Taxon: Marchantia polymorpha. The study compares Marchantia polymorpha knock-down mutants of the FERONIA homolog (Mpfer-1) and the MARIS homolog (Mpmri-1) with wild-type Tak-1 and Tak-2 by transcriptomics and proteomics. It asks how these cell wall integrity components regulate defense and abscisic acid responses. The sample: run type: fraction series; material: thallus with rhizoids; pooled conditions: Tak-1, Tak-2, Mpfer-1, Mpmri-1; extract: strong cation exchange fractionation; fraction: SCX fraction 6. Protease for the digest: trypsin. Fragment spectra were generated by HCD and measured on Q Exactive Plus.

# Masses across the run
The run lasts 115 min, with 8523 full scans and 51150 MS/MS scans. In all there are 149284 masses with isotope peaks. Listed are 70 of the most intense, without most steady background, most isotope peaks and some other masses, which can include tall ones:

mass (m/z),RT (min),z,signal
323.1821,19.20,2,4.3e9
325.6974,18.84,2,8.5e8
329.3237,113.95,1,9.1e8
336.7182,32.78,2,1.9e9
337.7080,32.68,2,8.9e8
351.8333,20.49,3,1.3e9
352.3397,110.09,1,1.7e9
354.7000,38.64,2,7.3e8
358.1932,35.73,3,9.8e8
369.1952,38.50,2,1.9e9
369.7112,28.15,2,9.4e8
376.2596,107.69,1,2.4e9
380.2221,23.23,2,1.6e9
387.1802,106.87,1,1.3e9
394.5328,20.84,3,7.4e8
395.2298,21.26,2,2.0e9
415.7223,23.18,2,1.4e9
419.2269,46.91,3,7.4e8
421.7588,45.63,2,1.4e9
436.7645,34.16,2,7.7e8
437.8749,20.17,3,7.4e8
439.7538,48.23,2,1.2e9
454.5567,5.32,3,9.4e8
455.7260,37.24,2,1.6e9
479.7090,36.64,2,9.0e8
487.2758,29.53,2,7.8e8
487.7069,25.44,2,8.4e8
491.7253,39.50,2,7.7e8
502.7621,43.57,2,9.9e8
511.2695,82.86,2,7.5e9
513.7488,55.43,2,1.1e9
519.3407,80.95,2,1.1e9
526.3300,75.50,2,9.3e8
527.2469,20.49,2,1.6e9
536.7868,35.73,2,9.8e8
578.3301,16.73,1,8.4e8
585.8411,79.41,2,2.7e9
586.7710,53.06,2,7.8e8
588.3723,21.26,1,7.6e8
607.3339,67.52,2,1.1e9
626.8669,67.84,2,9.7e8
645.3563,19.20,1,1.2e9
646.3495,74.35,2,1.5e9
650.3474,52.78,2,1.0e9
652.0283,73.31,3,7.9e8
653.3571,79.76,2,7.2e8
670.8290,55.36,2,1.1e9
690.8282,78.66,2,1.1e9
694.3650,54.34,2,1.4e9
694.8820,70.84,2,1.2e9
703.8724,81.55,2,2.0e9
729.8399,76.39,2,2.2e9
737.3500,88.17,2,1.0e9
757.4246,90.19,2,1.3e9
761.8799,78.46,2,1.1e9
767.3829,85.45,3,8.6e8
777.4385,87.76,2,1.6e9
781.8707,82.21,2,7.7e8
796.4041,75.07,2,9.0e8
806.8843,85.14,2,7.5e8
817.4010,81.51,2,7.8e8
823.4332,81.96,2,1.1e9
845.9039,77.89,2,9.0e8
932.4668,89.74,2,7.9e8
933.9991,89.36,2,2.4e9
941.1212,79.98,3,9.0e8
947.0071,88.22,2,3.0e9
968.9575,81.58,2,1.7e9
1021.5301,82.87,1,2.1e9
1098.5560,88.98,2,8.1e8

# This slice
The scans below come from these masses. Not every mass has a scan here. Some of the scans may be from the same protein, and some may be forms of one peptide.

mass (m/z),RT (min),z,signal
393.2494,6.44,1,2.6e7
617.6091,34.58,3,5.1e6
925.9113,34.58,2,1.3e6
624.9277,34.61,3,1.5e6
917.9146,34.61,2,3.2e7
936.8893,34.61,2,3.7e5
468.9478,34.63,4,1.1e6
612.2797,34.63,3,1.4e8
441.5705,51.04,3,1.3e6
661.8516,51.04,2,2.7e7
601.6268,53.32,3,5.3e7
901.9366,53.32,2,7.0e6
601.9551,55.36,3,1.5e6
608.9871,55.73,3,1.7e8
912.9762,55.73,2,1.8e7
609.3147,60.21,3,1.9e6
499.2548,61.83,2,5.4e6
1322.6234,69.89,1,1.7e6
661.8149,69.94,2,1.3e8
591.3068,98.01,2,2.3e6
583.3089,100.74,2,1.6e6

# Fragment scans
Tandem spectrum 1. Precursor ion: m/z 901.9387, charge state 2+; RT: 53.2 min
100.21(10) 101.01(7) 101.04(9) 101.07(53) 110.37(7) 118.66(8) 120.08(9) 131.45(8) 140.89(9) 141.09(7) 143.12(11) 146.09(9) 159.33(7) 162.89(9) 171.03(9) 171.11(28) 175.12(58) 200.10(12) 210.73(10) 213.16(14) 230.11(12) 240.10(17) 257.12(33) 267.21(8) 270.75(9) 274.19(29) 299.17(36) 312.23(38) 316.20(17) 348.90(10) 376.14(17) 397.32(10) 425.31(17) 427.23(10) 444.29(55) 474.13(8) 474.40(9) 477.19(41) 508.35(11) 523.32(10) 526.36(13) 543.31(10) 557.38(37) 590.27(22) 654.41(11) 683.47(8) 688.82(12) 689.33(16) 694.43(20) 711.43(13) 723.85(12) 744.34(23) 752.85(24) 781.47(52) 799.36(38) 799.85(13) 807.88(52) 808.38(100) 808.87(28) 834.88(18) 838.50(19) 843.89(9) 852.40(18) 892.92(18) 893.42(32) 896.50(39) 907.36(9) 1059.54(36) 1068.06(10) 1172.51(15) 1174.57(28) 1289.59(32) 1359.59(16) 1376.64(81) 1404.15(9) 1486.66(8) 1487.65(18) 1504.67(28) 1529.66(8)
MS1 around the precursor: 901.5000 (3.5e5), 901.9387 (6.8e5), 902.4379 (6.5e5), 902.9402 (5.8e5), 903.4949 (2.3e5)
Labelled peaks:
| m/z | ion |
|---|---|
| 808.38 | y14-H2O++ isotope |
| 1376.64 | y12 |
| 175.12 | y1 |
| 444.29 | y4 |
| 101.07 | imm Q |
| 807.88 | y14-H2O++ |
| 781.47 | y7 |
| 896.50 | y8 |
| 557.38 | y5 |
| 299.17 | b3 |
| 1059.54 | y9 |
| 257.12 | int(QQ) |
| 893.42 | parent-NH3++ |
| 274.19 | y2 |
| 171.11 | b2 |
| 1174.57 | y10 |
| 752.85 | y13++ |
| 744.34 | y13-NH3++ |
| 694.43 | y6 |
| 852.40 | y15++ |
| 689.33 | y12++ isotope |
| 1359.59 | b12 |
| 213.16 | int(IV) |
| 200.10 | int(AQ) |
| 688.82 | y12++ |
| 143.12 | a2 |
| 427.23 | b4 |
| 843.89 | y15-NH3++ |
Putative peptide: VAQQSDDYDSHLGIVR (prob. 0.99)

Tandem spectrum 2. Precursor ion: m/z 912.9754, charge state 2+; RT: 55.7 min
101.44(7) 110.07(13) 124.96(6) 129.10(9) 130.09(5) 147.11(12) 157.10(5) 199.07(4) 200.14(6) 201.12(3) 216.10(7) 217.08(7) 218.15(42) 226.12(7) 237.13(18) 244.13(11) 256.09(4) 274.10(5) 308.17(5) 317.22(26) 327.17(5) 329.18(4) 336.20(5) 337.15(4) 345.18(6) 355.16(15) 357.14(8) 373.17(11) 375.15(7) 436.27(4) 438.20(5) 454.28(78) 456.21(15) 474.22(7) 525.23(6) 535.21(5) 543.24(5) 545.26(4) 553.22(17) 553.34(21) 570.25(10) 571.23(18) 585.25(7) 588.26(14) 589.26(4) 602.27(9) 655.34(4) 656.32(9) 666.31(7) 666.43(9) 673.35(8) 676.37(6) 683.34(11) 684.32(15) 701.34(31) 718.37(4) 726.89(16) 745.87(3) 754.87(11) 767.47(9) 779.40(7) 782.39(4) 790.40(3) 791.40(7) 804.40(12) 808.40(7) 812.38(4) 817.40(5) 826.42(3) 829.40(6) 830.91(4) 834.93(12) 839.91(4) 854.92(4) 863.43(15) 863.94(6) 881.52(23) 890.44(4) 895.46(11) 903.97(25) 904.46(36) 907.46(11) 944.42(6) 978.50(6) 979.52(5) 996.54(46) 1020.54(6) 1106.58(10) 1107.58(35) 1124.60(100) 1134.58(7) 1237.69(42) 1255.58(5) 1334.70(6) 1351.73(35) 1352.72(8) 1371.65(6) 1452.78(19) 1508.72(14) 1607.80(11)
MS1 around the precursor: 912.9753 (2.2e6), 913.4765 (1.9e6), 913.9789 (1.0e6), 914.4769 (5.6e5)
Labelled peaks:
| m/z | ion |
|---|---|
| 1124.60 | y10 |
| 454.28 | y4 |
| 996.54 | y9 |
| 218.15 | y2 |
| 1237.69 | y11 |
| 904.46 | parent-NH3++ |
| 1351.73 | y12 |
| 1107.58 | y10-NH3 |
| 701.34 | b7 |
| 317.22 | y3 |
| 903.97 | parent-H2O++ |
| 881.52 | y8 |
| 553.34 | y5 |
| 1452.78 | y13 |
| 237.13 | int(VH) |
| 571.23 | b6-NH3 |
| 726.89 | y13++ |
| 456.21 | b5-H2O |
| 863.43 | y16++ |
| 684.32 | b7-NH3 |
| 355.16 | b4-H2O |
| 588.26 | b6 |
| 1508.72 | b14 |
| 110.07 | imm H |
| 147.11 | y1 |
| 804.40 | b15++ |
| 834.93 | y15++ |
| 244.13 | b3 |
| 754.87 | b14++ |
| 683.34 | b7-H2O |
| 373.17 | b4 |
| 1607.80 | b15 |
| 570.25 | b6-H2O |
| 1106.58 | y10-H2O |
| 666.43 | y6 |
| 767.47 | y7 |
| 129.10 | a2 |
| 673.35 | a7 |
| 217.08 | int(SE) |
| 474.22 | b5 |
| 226.12 | b3-H2O |
| 375.15 | int(GSET) |
| 216.10 | int(TN) |
| 676.37 | y12++ |
| 829.40 | b8 |
| 200.14 | y2-H2O |
| 345.18 | a4 |
| 1334.70 | y12-NH3 |
| 944.42 | b9 |
| 130.09 | y1-NH3 |
| 979.52 | y9-NH3 |
| 336.20 | int(VHV) |
| 157.10 | b2 |
| 1255.58 | b12-NH3 |
| 274.10 | int(GSE) |
| 308.17 | int(HVA) |
| 329.18 | int(TNI) |
| 854.92 | y16-NH3++ |
| 199.07 | int(SE-H2O) |
| 256.09 | int(GSE-H2O) |
| 830.91 | b16-H2O++ |
| 718.37 | y13-NH3++ |
| 812.38 | b8-NH3 |
| 436.27 | y4-H2O |
| 839.91 | b16++ |
| 745.87 | b14-H2O++ |
| 201.12 | y2-NH3 |
Putative peptide: VGSETNIQDNTLVHVAK (prob. 0.99)

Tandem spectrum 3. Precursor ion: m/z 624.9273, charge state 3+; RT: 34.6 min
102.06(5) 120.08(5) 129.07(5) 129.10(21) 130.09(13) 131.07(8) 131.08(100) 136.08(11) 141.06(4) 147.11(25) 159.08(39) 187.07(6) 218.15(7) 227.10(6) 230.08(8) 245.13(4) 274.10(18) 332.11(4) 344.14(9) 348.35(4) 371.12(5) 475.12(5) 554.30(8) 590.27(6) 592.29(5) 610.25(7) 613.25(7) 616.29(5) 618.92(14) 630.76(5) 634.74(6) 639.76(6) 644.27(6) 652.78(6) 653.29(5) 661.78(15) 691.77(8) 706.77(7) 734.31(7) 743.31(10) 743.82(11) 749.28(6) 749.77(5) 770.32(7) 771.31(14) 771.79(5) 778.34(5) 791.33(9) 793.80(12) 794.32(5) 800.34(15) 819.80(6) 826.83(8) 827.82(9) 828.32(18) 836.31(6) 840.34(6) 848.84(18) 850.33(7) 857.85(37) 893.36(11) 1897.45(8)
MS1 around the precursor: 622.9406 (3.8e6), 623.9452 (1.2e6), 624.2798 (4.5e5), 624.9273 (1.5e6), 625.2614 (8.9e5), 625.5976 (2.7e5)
Labelled peaks:
| m/z | ion |
|---|---|
| 131.08 | a2 |
| 159.08 | b2 |
| 857.85 | y16++ |
| 147.11 | y1 |
| 129.10 | y1-H2O |
| 828.32 | b16++ |
| 274.10 | b3 |
| 848.84 | y16-H2O++ |
| 800.34 | y15++ |
| 661.78 | y13++ |
| 771.31 | b15++ |
| 618.92 | parent-H2O+++ |
| 130.09 | y1-NH3 |
| 136.08 | imm Y |
| 893.36 | y17++ |
| 743.82 | y14++ isotope |
| 743.31 | y14++ |
| 791.33 | b8-NH3 |
| 230.08 | int(DN) |
| 218.15 | y2 |
| 706.77 | b14++ |
| 734.31 | y14-H2O++ |
| 819.80 | b16-NH3++ |
| 187.07 | int(AD) |
| 652.78 | y13-H2O++ |
| 836.31 | y7 |
| 129.07 | int(GA) |
| 371.12 | b4-NH3 |
| 102.06 | imm E |
| 141.06 | b2-H2O |
Putative peptide: SADNYSGLGATHAEENAK, carrying a calcium ion in place of two protons (+37.947 Da) at an undetermined site (prob. 0.90)

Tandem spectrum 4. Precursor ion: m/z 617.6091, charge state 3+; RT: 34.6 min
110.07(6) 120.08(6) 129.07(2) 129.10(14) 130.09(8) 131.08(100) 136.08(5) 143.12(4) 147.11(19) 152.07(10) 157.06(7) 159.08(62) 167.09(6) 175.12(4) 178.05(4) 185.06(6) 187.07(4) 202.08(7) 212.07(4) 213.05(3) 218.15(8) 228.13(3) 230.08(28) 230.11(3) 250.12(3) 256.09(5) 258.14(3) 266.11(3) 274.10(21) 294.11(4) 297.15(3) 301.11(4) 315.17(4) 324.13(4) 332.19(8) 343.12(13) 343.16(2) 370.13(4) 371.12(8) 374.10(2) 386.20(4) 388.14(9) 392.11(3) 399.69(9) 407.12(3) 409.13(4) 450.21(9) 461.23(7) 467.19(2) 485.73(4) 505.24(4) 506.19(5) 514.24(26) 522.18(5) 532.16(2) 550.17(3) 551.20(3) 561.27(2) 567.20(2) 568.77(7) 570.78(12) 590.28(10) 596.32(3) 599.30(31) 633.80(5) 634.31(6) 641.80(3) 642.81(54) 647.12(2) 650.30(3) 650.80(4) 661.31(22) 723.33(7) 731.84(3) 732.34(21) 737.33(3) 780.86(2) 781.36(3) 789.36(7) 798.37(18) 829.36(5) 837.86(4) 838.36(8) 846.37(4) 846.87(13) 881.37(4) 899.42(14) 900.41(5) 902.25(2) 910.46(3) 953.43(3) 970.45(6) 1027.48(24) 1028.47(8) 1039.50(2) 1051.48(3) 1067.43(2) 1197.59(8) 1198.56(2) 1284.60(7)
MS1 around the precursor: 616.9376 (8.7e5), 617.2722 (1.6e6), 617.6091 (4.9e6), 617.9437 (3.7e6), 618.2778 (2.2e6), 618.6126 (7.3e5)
Labelled peaks: -
Putative peptide: no confident match

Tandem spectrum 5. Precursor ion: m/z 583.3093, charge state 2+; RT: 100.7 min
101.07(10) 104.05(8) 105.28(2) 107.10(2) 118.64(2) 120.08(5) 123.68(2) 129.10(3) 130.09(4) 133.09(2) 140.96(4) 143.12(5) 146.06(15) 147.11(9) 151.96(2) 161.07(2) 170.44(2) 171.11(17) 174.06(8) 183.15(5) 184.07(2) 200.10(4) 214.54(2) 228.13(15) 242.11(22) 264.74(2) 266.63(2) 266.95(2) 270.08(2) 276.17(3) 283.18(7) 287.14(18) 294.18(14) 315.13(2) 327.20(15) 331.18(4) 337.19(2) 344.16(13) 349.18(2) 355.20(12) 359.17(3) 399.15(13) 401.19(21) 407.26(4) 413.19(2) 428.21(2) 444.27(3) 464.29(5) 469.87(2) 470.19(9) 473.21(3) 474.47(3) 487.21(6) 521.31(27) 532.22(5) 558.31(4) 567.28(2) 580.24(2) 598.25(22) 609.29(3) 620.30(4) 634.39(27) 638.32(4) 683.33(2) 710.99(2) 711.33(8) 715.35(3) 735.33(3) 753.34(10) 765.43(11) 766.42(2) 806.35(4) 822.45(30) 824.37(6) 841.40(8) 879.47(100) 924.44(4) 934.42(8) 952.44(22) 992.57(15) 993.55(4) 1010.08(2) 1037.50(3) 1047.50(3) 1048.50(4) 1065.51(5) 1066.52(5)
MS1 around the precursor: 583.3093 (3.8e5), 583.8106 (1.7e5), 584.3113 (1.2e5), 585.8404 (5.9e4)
Labelled peaks: -
Putative peptide: no reliable match

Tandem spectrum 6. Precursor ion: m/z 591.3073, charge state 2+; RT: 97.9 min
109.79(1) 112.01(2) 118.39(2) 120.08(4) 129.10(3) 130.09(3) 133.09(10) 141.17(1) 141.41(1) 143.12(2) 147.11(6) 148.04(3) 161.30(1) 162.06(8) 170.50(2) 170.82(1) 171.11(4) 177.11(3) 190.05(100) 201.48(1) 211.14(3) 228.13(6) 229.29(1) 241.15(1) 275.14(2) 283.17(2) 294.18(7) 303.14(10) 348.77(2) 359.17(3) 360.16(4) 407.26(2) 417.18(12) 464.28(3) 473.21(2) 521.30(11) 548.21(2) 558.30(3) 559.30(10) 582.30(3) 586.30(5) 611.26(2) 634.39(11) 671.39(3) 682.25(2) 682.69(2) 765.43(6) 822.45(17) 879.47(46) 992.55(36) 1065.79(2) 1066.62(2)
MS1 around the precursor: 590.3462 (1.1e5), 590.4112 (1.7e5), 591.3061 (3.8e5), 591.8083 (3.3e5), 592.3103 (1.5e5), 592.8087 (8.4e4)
Labelled peaks: -
Putative peptide: no confident match

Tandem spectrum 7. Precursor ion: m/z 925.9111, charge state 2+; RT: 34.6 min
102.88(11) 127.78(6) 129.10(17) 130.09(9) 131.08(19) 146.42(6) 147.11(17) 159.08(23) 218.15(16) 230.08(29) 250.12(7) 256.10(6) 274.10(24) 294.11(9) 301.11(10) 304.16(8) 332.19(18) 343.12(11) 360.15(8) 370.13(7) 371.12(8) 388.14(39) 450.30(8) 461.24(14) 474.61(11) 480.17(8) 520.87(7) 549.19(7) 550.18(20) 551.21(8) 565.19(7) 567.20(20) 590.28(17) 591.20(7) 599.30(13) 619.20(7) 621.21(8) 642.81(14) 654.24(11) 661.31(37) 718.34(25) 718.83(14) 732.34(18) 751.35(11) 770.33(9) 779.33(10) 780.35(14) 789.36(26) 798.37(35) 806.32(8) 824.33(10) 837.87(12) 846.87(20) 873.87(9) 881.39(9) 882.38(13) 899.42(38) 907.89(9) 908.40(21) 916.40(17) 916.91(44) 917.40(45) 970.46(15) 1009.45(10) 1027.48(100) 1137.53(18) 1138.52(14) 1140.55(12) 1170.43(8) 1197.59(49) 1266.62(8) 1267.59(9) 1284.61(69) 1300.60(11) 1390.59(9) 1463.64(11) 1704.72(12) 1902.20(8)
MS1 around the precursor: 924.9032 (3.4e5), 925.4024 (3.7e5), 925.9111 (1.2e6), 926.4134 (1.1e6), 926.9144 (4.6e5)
Labelled peaks: -
Putative peptide: not identified

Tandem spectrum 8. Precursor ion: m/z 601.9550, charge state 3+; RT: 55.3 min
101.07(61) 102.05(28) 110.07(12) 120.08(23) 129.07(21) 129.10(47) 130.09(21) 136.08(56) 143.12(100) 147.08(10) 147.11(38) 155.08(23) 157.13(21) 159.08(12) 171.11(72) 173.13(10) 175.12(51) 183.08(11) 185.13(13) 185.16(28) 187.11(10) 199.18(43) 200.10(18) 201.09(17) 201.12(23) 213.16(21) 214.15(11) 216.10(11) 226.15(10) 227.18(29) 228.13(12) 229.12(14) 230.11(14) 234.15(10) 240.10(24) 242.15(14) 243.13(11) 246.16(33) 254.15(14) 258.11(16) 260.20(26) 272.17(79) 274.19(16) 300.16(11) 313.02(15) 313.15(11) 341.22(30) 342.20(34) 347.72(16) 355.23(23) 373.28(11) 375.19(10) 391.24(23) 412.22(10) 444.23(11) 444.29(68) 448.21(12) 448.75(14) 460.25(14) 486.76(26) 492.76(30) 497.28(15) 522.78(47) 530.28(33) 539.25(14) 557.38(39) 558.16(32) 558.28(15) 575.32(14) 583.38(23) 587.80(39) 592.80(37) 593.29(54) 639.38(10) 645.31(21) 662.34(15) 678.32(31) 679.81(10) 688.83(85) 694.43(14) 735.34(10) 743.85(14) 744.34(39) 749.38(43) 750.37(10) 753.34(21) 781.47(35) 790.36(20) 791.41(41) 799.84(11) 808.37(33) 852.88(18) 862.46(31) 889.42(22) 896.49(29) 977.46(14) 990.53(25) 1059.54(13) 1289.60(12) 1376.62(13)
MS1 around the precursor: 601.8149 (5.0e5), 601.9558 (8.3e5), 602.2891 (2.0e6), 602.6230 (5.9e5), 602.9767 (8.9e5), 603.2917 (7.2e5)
Compared with scan 1, the neutral mass is about 0.98 Da heavier. Recurring here: scan 1's y4, y5, y6, y7, y8, y9, y12 and y12++. Moved by the same mass, divided by the ion's charge: scan 1's b3 to 300.16, y15++ to 852.88.
Labelled peaks:
| m/z | ion |
|---|---|
| 143.12 | a2 |
| 688.83 | y12++ |
| 171.11 | b2 |
| 444.29 | y4 |
| 101.07 | imm Q |
| 136.08 | imm Y |
| 175.12 | y1 |
| 587.80 | y10++ |
| 744.34 | y13-NH3++ |
| 557.38 | y5 |
| 781.47 | y7 |
| 530.28 | y9++ |
| 808.37 | y14-H2O++ |
| 896.49 | y8 |
| 391.24 | y7++ |
| 645.31 | y11++ |
| 852.88 | y15++ |
| 347.72 | y6++ |
| 274.19 | y2 |
| 694.43 | y6 |
| 743.85 | y13-H2O++ |
| 448.75 | y8++ |
| 1376.62 | y12 |
| 1059.54 | y9 |
| 110.07 | imm H |
| 1289.60 | y11 |
| 300.16 | b3 |
| 679.81 | y12-H2O++ |
Putative peptide: VAQ(+0.98)QSDDYDSHLGIVR (prob. 0.50) or VAQQ(+0.98)SDDYDSHLGIVR (prob. 0.45)
Same sequence; the site is what is uncertain.

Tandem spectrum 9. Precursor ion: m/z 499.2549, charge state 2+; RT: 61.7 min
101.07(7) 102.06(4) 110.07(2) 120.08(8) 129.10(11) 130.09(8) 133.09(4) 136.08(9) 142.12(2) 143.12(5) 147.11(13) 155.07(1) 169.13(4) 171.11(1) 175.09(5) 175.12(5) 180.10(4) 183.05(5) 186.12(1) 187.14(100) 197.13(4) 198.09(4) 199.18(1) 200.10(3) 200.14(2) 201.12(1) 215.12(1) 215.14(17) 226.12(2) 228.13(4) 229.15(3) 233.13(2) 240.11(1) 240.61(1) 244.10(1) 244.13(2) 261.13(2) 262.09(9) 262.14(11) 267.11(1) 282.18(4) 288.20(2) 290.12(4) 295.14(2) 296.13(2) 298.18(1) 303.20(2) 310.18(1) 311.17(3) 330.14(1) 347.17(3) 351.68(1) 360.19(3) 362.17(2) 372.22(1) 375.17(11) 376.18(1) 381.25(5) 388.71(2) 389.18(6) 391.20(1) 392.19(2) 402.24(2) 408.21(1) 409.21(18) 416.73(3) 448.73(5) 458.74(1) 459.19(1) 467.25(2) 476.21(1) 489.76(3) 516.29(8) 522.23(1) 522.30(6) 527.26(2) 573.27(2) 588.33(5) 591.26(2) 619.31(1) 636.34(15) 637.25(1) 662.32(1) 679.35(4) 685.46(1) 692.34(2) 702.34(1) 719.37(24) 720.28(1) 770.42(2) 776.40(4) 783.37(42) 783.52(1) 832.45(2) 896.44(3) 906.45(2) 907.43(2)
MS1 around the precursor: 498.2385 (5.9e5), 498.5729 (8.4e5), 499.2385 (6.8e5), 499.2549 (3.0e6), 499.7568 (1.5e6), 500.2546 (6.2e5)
Labelled peaks:
| m/z | ion |
|---|---|
| 187.14 | a2 |
| 783.37 | y6 |
| 719.37 | y6-CH4SO |
| 409.21 | y3 |
| 215.14 | b2 |
| 636.34 | y5 |
| 147.11 | y1 |
| 262.14 | y2 |
| 375.17 | int(LM(+15.99)N) |
| 129.10 | y1-H2O |
| 262.09 | int(M(+15.99)N) |
| 120.08 | imm F |
| 130.09 | y1-NH3 |
| 522.30 | y4 |
| 448.73 | y7++ |
| 197.13 | b2-H2O |
| 228.13 | int(NI) |
| 416.73 | y7-CH4SO++ |
| 360.19 | y6-CH4SO++ |
| 200.14 | int(NI-CO) |
| 392.19 | y6++ |
| 261.13 | int(LM(+15.99)) |
| 467.25 | parent-CH4SO++ |
| 832.45 | y7-CH4SO |
| 244.13 | y2-H2O |
| 362.17 | b3 |
| 298.18 | b3-CH4SO |
| 476.21 | b4 |
| 459.19 | b4-NH3 |
| 619.31 | y5-NH3 |
| 391.20 | y3-H2O |
Putative peptide: TLM(+15.99)NIFDK (prob. 0.99)

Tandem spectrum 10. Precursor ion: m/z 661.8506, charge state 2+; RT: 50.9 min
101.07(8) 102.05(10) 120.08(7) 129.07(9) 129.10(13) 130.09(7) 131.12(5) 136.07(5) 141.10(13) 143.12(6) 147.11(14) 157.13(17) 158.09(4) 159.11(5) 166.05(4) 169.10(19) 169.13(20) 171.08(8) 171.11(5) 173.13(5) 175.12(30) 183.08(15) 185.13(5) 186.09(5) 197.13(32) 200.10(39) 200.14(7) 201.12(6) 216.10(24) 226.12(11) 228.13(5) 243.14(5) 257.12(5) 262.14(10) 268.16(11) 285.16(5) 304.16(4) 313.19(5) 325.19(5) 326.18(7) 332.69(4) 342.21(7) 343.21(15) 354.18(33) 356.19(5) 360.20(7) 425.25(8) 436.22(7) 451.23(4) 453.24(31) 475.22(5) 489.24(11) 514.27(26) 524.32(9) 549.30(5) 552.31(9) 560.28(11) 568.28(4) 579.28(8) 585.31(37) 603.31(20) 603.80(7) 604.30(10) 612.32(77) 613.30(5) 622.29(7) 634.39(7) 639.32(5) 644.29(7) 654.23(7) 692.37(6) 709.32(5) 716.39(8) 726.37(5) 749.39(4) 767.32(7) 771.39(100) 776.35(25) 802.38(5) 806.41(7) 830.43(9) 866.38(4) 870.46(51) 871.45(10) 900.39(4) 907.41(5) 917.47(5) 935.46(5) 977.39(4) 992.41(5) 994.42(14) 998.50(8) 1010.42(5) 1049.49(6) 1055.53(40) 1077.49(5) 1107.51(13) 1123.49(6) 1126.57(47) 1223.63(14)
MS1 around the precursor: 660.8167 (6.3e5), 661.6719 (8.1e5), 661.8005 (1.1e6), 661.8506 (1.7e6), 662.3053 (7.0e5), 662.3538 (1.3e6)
Labelled peaks:
| m/z | ion |
|---|---|
| 771.39 | y7 |
| 612.32 | y12++ |
| 870.46 | y8 |
| 1126.57 | y11 |
| 1055.53 | y10 |
| 585.31 | y6 |
| 354.18 | int(PAGQ) |
| 197.13 | b2 |
| 453.24 | b5 |
| 175.12 | y1 |
| 514.27 | y5 |
| 169.13 | a2 |
| 169.10 | int(PA) |
| 343.21 | y3 |
| 1223.63 | y12 |
| 141.10 | int(PA-CO) |
| 268.16 | b3 |
| 226.12 | int(PAG) |
| 604.30 | y12-NH3++ isotope |
| 524.32 | a6 |
| 129.07 | int(AG) |
| 552.31 | b6 |
| 101.07 | imm Q |
| 425.25 | a5 |
| 998.50 | y9 |
| 436.22 | b5-NH3 |
| 603.80 | y12-NH3++ |
| 326.18 | y3-NH3 |
| 200.14 | int(QV-CO) |
| 228.13 | int(QV) |
| 356.19 | int(AGQV) |
| 325.19 | b4 |
| 639.32 | int(PAGQVW) |
| 186.09 | int(GQ) |
| 257.12 | int(AGQ) |
| 285.16 | int(GQV) |
| 568.28 | y6-NH3 |
| 158.09 | y1-NH3 |
Putative peptide: VPAGQVWAGNPAR (prob. 0.99)

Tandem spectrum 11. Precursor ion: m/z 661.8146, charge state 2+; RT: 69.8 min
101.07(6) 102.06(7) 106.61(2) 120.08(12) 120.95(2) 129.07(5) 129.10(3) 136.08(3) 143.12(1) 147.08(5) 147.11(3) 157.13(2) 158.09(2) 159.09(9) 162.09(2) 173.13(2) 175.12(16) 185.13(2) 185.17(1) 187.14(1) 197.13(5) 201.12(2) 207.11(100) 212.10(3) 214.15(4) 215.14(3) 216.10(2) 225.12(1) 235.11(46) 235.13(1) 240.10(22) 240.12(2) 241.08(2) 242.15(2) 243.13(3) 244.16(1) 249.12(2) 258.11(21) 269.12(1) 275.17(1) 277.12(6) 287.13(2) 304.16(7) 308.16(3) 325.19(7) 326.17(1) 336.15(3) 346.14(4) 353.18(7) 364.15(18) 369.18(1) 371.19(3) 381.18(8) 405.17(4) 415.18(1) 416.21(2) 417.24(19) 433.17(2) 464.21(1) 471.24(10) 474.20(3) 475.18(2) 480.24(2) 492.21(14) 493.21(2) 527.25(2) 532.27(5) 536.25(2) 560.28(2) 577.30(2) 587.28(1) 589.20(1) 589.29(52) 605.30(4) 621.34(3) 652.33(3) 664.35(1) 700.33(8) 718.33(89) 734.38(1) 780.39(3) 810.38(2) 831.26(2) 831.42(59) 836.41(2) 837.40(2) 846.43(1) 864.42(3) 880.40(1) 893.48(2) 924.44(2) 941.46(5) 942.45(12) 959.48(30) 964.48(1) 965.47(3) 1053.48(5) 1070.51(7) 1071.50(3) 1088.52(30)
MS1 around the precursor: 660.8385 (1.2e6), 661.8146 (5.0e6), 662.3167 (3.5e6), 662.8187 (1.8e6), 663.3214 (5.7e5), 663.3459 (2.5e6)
Labelled peaks:
| m/z | ion |
|---|---|
| 207.11 | a2 |
| 718.33 | y6 |
| 831.42 | y7 |
| 589.29 | y5 |
| 235.11 | b2 |
| 1088.52 | y9 |
| 959.48 | y8 |
| 240.10 | int(EQ-H2O) |
| 258.11 | int(EQ) |
| 417.24 | y3 |
| 364.15 | b3 |
| 175.12 | y1 |
| 492.21 | b4 |
| 120.08 | imm F |
| 942.45 | y8-NH3 |
| 471.24 | y8-H2O++ |
| 700.33 | y6-H2O |
| 353.18 | int(EQI-H2O) |
| 102.06 | imm E |
| 304.16 | y2 |
| 1070.51 | y9-H2O |
| 277.12 | int(FE) |
| 101.07 | imm Q |
| 941.46 | y8-H2O |
| 532.27 | y4 |
| 605.30 | b5 |
| 405.17 | int(FEQ) |
| 214.15 | int(QI-CO) |
| 346.14 | b3-H2O |
| 371.19 | int(EQI) |
| 1071.50 | y9-NH3 |
| 243.13 | int(IE) |
| 474.20 | b4-H2O |
| 215.14 | int(IE-CO) |
| 336.15 | a3 |
| 536.25 | y9-NH3++ |
| 577.30 | a5 |
| 249.12 | int(FE-CO) |
| 242.15 | int(QI) |
| 287.13 | y2-NH3 |
| 416.21 | y7++ |
| 480.24 | y8++ |
| 158.09 | y1-NH3 |
| 475.18 | b4-NH3 |
| 464.21 | a4 |
| 587.28 | b5-H2O |
| 225.12 | int(IE-H2O) |
Putative peptide: SFEQIEGDIER (prob. 0.99)

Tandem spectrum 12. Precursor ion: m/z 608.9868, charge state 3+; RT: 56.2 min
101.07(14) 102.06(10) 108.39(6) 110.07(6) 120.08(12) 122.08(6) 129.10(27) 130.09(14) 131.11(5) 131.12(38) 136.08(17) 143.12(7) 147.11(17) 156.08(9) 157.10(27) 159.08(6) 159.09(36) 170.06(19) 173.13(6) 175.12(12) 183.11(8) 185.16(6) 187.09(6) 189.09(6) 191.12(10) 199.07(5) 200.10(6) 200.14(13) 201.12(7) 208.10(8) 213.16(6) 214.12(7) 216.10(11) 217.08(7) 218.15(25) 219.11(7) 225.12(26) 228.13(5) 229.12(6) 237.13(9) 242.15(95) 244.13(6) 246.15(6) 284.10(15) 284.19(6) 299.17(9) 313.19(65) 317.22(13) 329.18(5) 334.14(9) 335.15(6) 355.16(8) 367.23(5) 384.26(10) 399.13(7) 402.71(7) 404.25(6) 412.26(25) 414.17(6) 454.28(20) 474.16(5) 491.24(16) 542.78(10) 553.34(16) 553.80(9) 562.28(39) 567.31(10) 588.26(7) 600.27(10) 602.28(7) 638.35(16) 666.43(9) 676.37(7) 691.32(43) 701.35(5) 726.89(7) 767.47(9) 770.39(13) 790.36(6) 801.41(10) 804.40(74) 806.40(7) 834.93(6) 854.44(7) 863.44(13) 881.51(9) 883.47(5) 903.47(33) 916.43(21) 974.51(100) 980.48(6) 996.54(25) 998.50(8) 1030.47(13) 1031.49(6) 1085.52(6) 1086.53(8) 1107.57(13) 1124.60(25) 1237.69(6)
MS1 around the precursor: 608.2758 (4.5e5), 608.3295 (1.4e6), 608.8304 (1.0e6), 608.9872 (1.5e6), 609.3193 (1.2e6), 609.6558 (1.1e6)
The same neutral mass as scan 2, in a different charge state. The peaks in common include scan 2's y7, y9, y10, y11, y12++, y13++, y15++ and y16++.
Labelled peaks:
| m/z | ion |
|---|---|
| 804.40 | b15++ |
| 129.10 | a2 |
| 157.10 | b2 |
| 1124.60 | y10 |
| 218.15 | y2 |
| 996.54 | y9 |
| 454.28 | y4 |
| 147.11 | y1 |
| 553.34 | y5 |
| 101.07 | imm Q |
| 130.09 | y1-NH3 |
| 1107.57 | y10-NH3 |
| 317.22 | y3 |
| 863.44 | y16++ |
| 200.14 | y2-H2O |
| 102.06 | imm E |
| 767.47 | y7 |
| 553.80 | y10-H2O++ |
| 666.43 | y6 |
| 355.16 | b4-H2O |
| 726.89 | y13++ |
| 201.12 | y2-NH3 |
| 676.37 | y12++ |
| 588.26 | b6 |
| 854.44 | y16-H2O++ |
| 834.93 | y15++ |
| 244.13 | b3 |
| 1237.69 | y11 |
| 110.07 | imm H |
| 329.18 | int(TNI) |
| 701.35 | b7 |
Putative peptide: VGSETNIQDNTLVHVAK (prob. 0.99)
Likely also present: IQAVIEAGVC(+57.02)R [z=2] - y1 175.12, b2 242.15, b3 313.19, y2 335.15, b4 412.26, y4 491.24, y5 562.28, y6 691.32, b9 881.51, y8 903.47, y9 974.51

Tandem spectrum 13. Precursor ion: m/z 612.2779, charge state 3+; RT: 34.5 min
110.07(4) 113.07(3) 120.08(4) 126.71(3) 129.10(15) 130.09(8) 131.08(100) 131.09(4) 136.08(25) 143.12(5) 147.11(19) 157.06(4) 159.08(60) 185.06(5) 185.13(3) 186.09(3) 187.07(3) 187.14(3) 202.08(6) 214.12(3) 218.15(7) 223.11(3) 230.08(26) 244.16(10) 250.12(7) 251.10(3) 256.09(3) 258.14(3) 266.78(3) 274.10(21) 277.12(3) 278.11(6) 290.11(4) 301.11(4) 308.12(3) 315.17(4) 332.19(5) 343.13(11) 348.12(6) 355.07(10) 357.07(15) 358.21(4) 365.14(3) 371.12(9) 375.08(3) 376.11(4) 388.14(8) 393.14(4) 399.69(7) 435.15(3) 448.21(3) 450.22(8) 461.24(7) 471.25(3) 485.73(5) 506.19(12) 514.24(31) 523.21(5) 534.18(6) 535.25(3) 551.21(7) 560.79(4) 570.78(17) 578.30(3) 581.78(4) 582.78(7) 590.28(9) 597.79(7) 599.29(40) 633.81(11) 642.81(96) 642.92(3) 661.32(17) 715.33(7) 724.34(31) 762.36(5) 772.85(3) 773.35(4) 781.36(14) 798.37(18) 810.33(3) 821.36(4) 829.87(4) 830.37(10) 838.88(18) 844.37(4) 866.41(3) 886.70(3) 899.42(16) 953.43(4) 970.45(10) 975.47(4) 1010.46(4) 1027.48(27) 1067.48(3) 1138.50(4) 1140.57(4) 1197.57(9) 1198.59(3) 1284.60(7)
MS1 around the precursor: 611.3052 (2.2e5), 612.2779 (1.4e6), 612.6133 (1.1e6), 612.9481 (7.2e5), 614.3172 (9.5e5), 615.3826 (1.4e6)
Relative to scan 3, the neutral mass is about 37.95 Da lighter. Shared peaks include scan 3's b2, b3, y1 and y2. Moved by the same mass, divided by the ion's charge: that scan's y7 to 798.37, y13++ to 642.81, y14++ to 724.34, y15++ to 781.36, y16++ to 838.88.
Labelled peaks:
| m/z | ion |
|---|---|
| 131.08 | a2 |
| 642.81 | y13++ |
| 159.08 | b2 |
| 599.29 | y12++ |
| 724.34 | y14++ |
| 514.24 | y10++ |
| 1027.48 | y10 |
| 230.08 | int(DN) |
| 136.08 | imm Y |
| 274.10 | b3 |
| 147.11 | y1 |
| 798.37 | y7 |
| 838.88 | y16++ |
| 570.78 | y11++ |
| 661.32 | y6 |
| 899.42 | y8 |
| 129.10 | y1-H2O |
| 781.36 | y15++ |
| 633.81 | y13-H2O++ |
| 970.45 | y9 |
| 830.37 | y16-NH3++ |
| 1197.57 | y12 |
| 590.28 | y5 |
| 371.12 | b4-NH3 |
| 130.09 | y1-NH3 |
| 450.22 | y8++ |
| 388.14 | b4 |
| 551.21 | b5 |
| 218.15 | y2 |
| 715.33 | y14-H2O++ |
| 399.69 | y7++ |
| 250.12 | int(NY-CO) |
| 461.24 | y4 |
| 534.18 | b5-NH3 |
| 202.08 | int(DN-CO) |
| 278.11 | int(NY) |
| 523.21 | a5 |
| 332.19 | y3 |
| 485.73 | y9++ |
| 829.87 | y16-H2O++ |
| 773.35 | y15-NH3++ isotope |
| 393.14 | int(DNY) |
| 1140.57 | y11 |
| 290.11 | int(YSG-H2O) |
| 110.07 | imm H |
| 301.11 | int(ADN) |
| 315.17 | y3-NH3 |
| 1010.46 | y10-NH3 |
| 953.43 | y9-NH3 |
| 308.12 | int(YSG) |
| 772.85 | y15-NH3++ |
| 365.14 | int(NYS) |
| 223.11 | int(YS-CO) |
| 251.10 | int(YS) |
| 187.07 | int(AD) |
| 186.09 | int(NA) |
| 256.09 | b3-H2O |
| 258.14 | int(SGL) |
Putative peptide: SADNYSGLGATHAEENAK (prob. 0.99)

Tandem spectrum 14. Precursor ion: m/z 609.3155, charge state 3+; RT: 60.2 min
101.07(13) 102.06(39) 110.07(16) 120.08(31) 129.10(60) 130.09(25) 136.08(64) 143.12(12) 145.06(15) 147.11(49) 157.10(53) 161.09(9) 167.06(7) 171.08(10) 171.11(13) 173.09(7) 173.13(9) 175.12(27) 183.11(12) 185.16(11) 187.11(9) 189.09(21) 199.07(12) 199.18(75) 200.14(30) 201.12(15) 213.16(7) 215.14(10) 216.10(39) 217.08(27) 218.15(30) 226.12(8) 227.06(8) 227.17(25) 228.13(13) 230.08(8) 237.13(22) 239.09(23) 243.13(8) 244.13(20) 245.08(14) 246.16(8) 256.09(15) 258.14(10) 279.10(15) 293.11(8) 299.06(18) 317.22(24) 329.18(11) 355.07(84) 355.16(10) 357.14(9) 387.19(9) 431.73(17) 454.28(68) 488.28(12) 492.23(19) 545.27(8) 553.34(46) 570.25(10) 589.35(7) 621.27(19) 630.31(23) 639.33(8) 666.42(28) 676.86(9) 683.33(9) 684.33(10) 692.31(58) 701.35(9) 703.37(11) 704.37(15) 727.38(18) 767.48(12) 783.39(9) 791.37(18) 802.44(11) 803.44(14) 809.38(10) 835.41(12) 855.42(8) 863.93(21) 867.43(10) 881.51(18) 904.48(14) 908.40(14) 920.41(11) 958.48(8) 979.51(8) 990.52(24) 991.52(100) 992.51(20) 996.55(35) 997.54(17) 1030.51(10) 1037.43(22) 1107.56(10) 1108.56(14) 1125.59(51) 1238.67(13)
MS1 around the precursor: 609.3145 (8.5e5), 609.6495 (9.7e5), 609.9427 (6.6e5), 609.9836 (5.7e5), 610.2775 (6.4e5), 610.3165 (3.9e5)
Relative to scan 12, the neutral mass is about 0.99 Da heavier. The peaks in common include scan 12's y1, y2, y3, y4, y5, y6, y7 and y9. Shifted by that mass, divided by the ion's charge: that scan's y10 to 1125.59, y11 to 1238.67, y12++ to 676.86, y13++ to 727.38, y15++ to 835.41.
Labelled peaks:
| m/z | ion |
|---|---|
| 454.28 | y4 |
| 129.10 | a2 |
| 157.10 | b2 |
| 1125.59 | y10 |
| 147.11 | y1 |
| 553.34 | y5 |
| 102.06 | imm E |
| 996.55 | y9 |
| 200.14 | y2-H2O |
| 218.15 | y2 |
| 666.42 | y6 |
| 130.09 | y1-NH3 |
| 317.22 | y3 |
| 863.93 | y16++ |
| 244.13 | b3 |
| 727.38 | y13++ |
| 881.51 | y8 |
| 110.07 | imm H |
| 201.12 | y2-NH3 |
| 1108.56 | y10-NH3 |
| 1238.67 | y11 |
| 767.48 | y7 |
| 835.41 | y15++ |
| 329.18 | int(TNI) |
| 570.25 | b6-H2O |
| 355.16 | b4-H2O |
| 1107.56 | y10-H2O |
| 684.33 | b7-NH3 |
| 676.86 | y12++ |
| 701.35 | b7 |
| 783.39 | y14-NH3++ |
| 683.33 | b7-H2O |
| 979.51 | y9-NH3 |
| 855.42 | y16-NH3++ |
| 226.12 | b3-H2O |
Putative peptide: VGSETNIQ(+0.98)DNTLVHVAK (prob. 0.70) or VGSETNIQDN(+0.98)TLVHVAK (prob. 0.25)
Same sequence; the site is what is uncertain.

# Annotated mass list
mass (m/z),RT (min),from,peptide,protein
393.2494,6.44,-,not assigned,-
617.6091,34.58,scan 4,not assigned,-
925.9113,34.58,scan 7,not assigned,-
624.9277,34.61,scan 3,"SADNYSGLGATHAEENAK and a calcium ion in place of two protons (+37.947 Da), position not fixed by the fragments",Uncharacterized protein (A0A176VU33)
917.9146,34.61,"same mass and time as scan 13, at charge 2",SADNYSGLGATHAEENAK,Uncharacterized protein (A0A176VU33)
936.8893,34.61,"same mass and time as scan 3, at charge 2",SADNYSGLGATHAEENAK + a calcium ion in place of two protons (+37.947 Da) (site open),Uncharacterized protein (A0A176VU33)
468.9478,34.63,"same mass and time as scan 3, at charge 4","SADNYSGLGATHAEENAK, carrying a calcium ion in place of two protons (+37.947 Da) at an undetermined site",Uncharacterized protein (A0A176VU33)
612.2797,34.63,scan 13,SADNYSGLGATHAEENAK,Uncharacterized protein (A0A176VU33)
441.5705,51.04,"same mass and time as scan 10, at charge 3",VPAGQVWAGNPAR,Uncharacterized protein (A0A176VU33)
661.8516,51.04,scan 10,VPAGQVWAGNPAR,Uncharacterized protein (A0A176VU33)
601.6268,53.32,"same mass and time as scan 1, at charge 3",VAQQSDDYDSHLGIVR,Uncharacterized protein (A0A176VU33)
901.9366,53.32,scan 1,VAQQSDDYDSHLGIVR,Uncharacterized protein (A0A176VU33)
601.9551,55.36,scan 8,VAQ(+0.98)QSDDYDSHLGIVR (site uncertain),Uncharacterized protein (A0A176VU33)
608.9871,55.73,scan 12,VGSETNIQDNTLVHVAK,Uncharacterized protein (A0A176VU33)
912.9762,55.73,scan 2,VGSETNIQDNTLVHVAK,Uncharacterized protein (A0A176VU33)
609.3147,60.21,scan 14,VGSETNIQ(+0.98)DNTLVHVAK (site uncertain),Uncharacterized protein (A0A176VU33)
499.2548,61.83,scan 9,TLM(+15.99)NIFDK,Uncharacterized protein (A0A176VU33)
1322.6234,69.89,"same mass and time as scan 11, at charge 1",SFEQIEGDIER,Uncharacterized protein (A0A176VU33)
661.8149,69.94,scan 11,SFEQIEGDIER,Uncharacterized protein (A0A176VU33)
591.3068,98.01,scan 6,not assigned,-
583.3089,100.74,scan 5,not assigned,-

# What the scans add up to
- Scans 1, 2, 3, 8, 9, 10, 11, 12, 13 and 14: 6 peptides of Uncharacterized protein (AXG93_1052s1320, A0A176VU33). These scans cover residues 44-51, 94-110, 175-187, 203-231 and 235-250 of its 268 residues.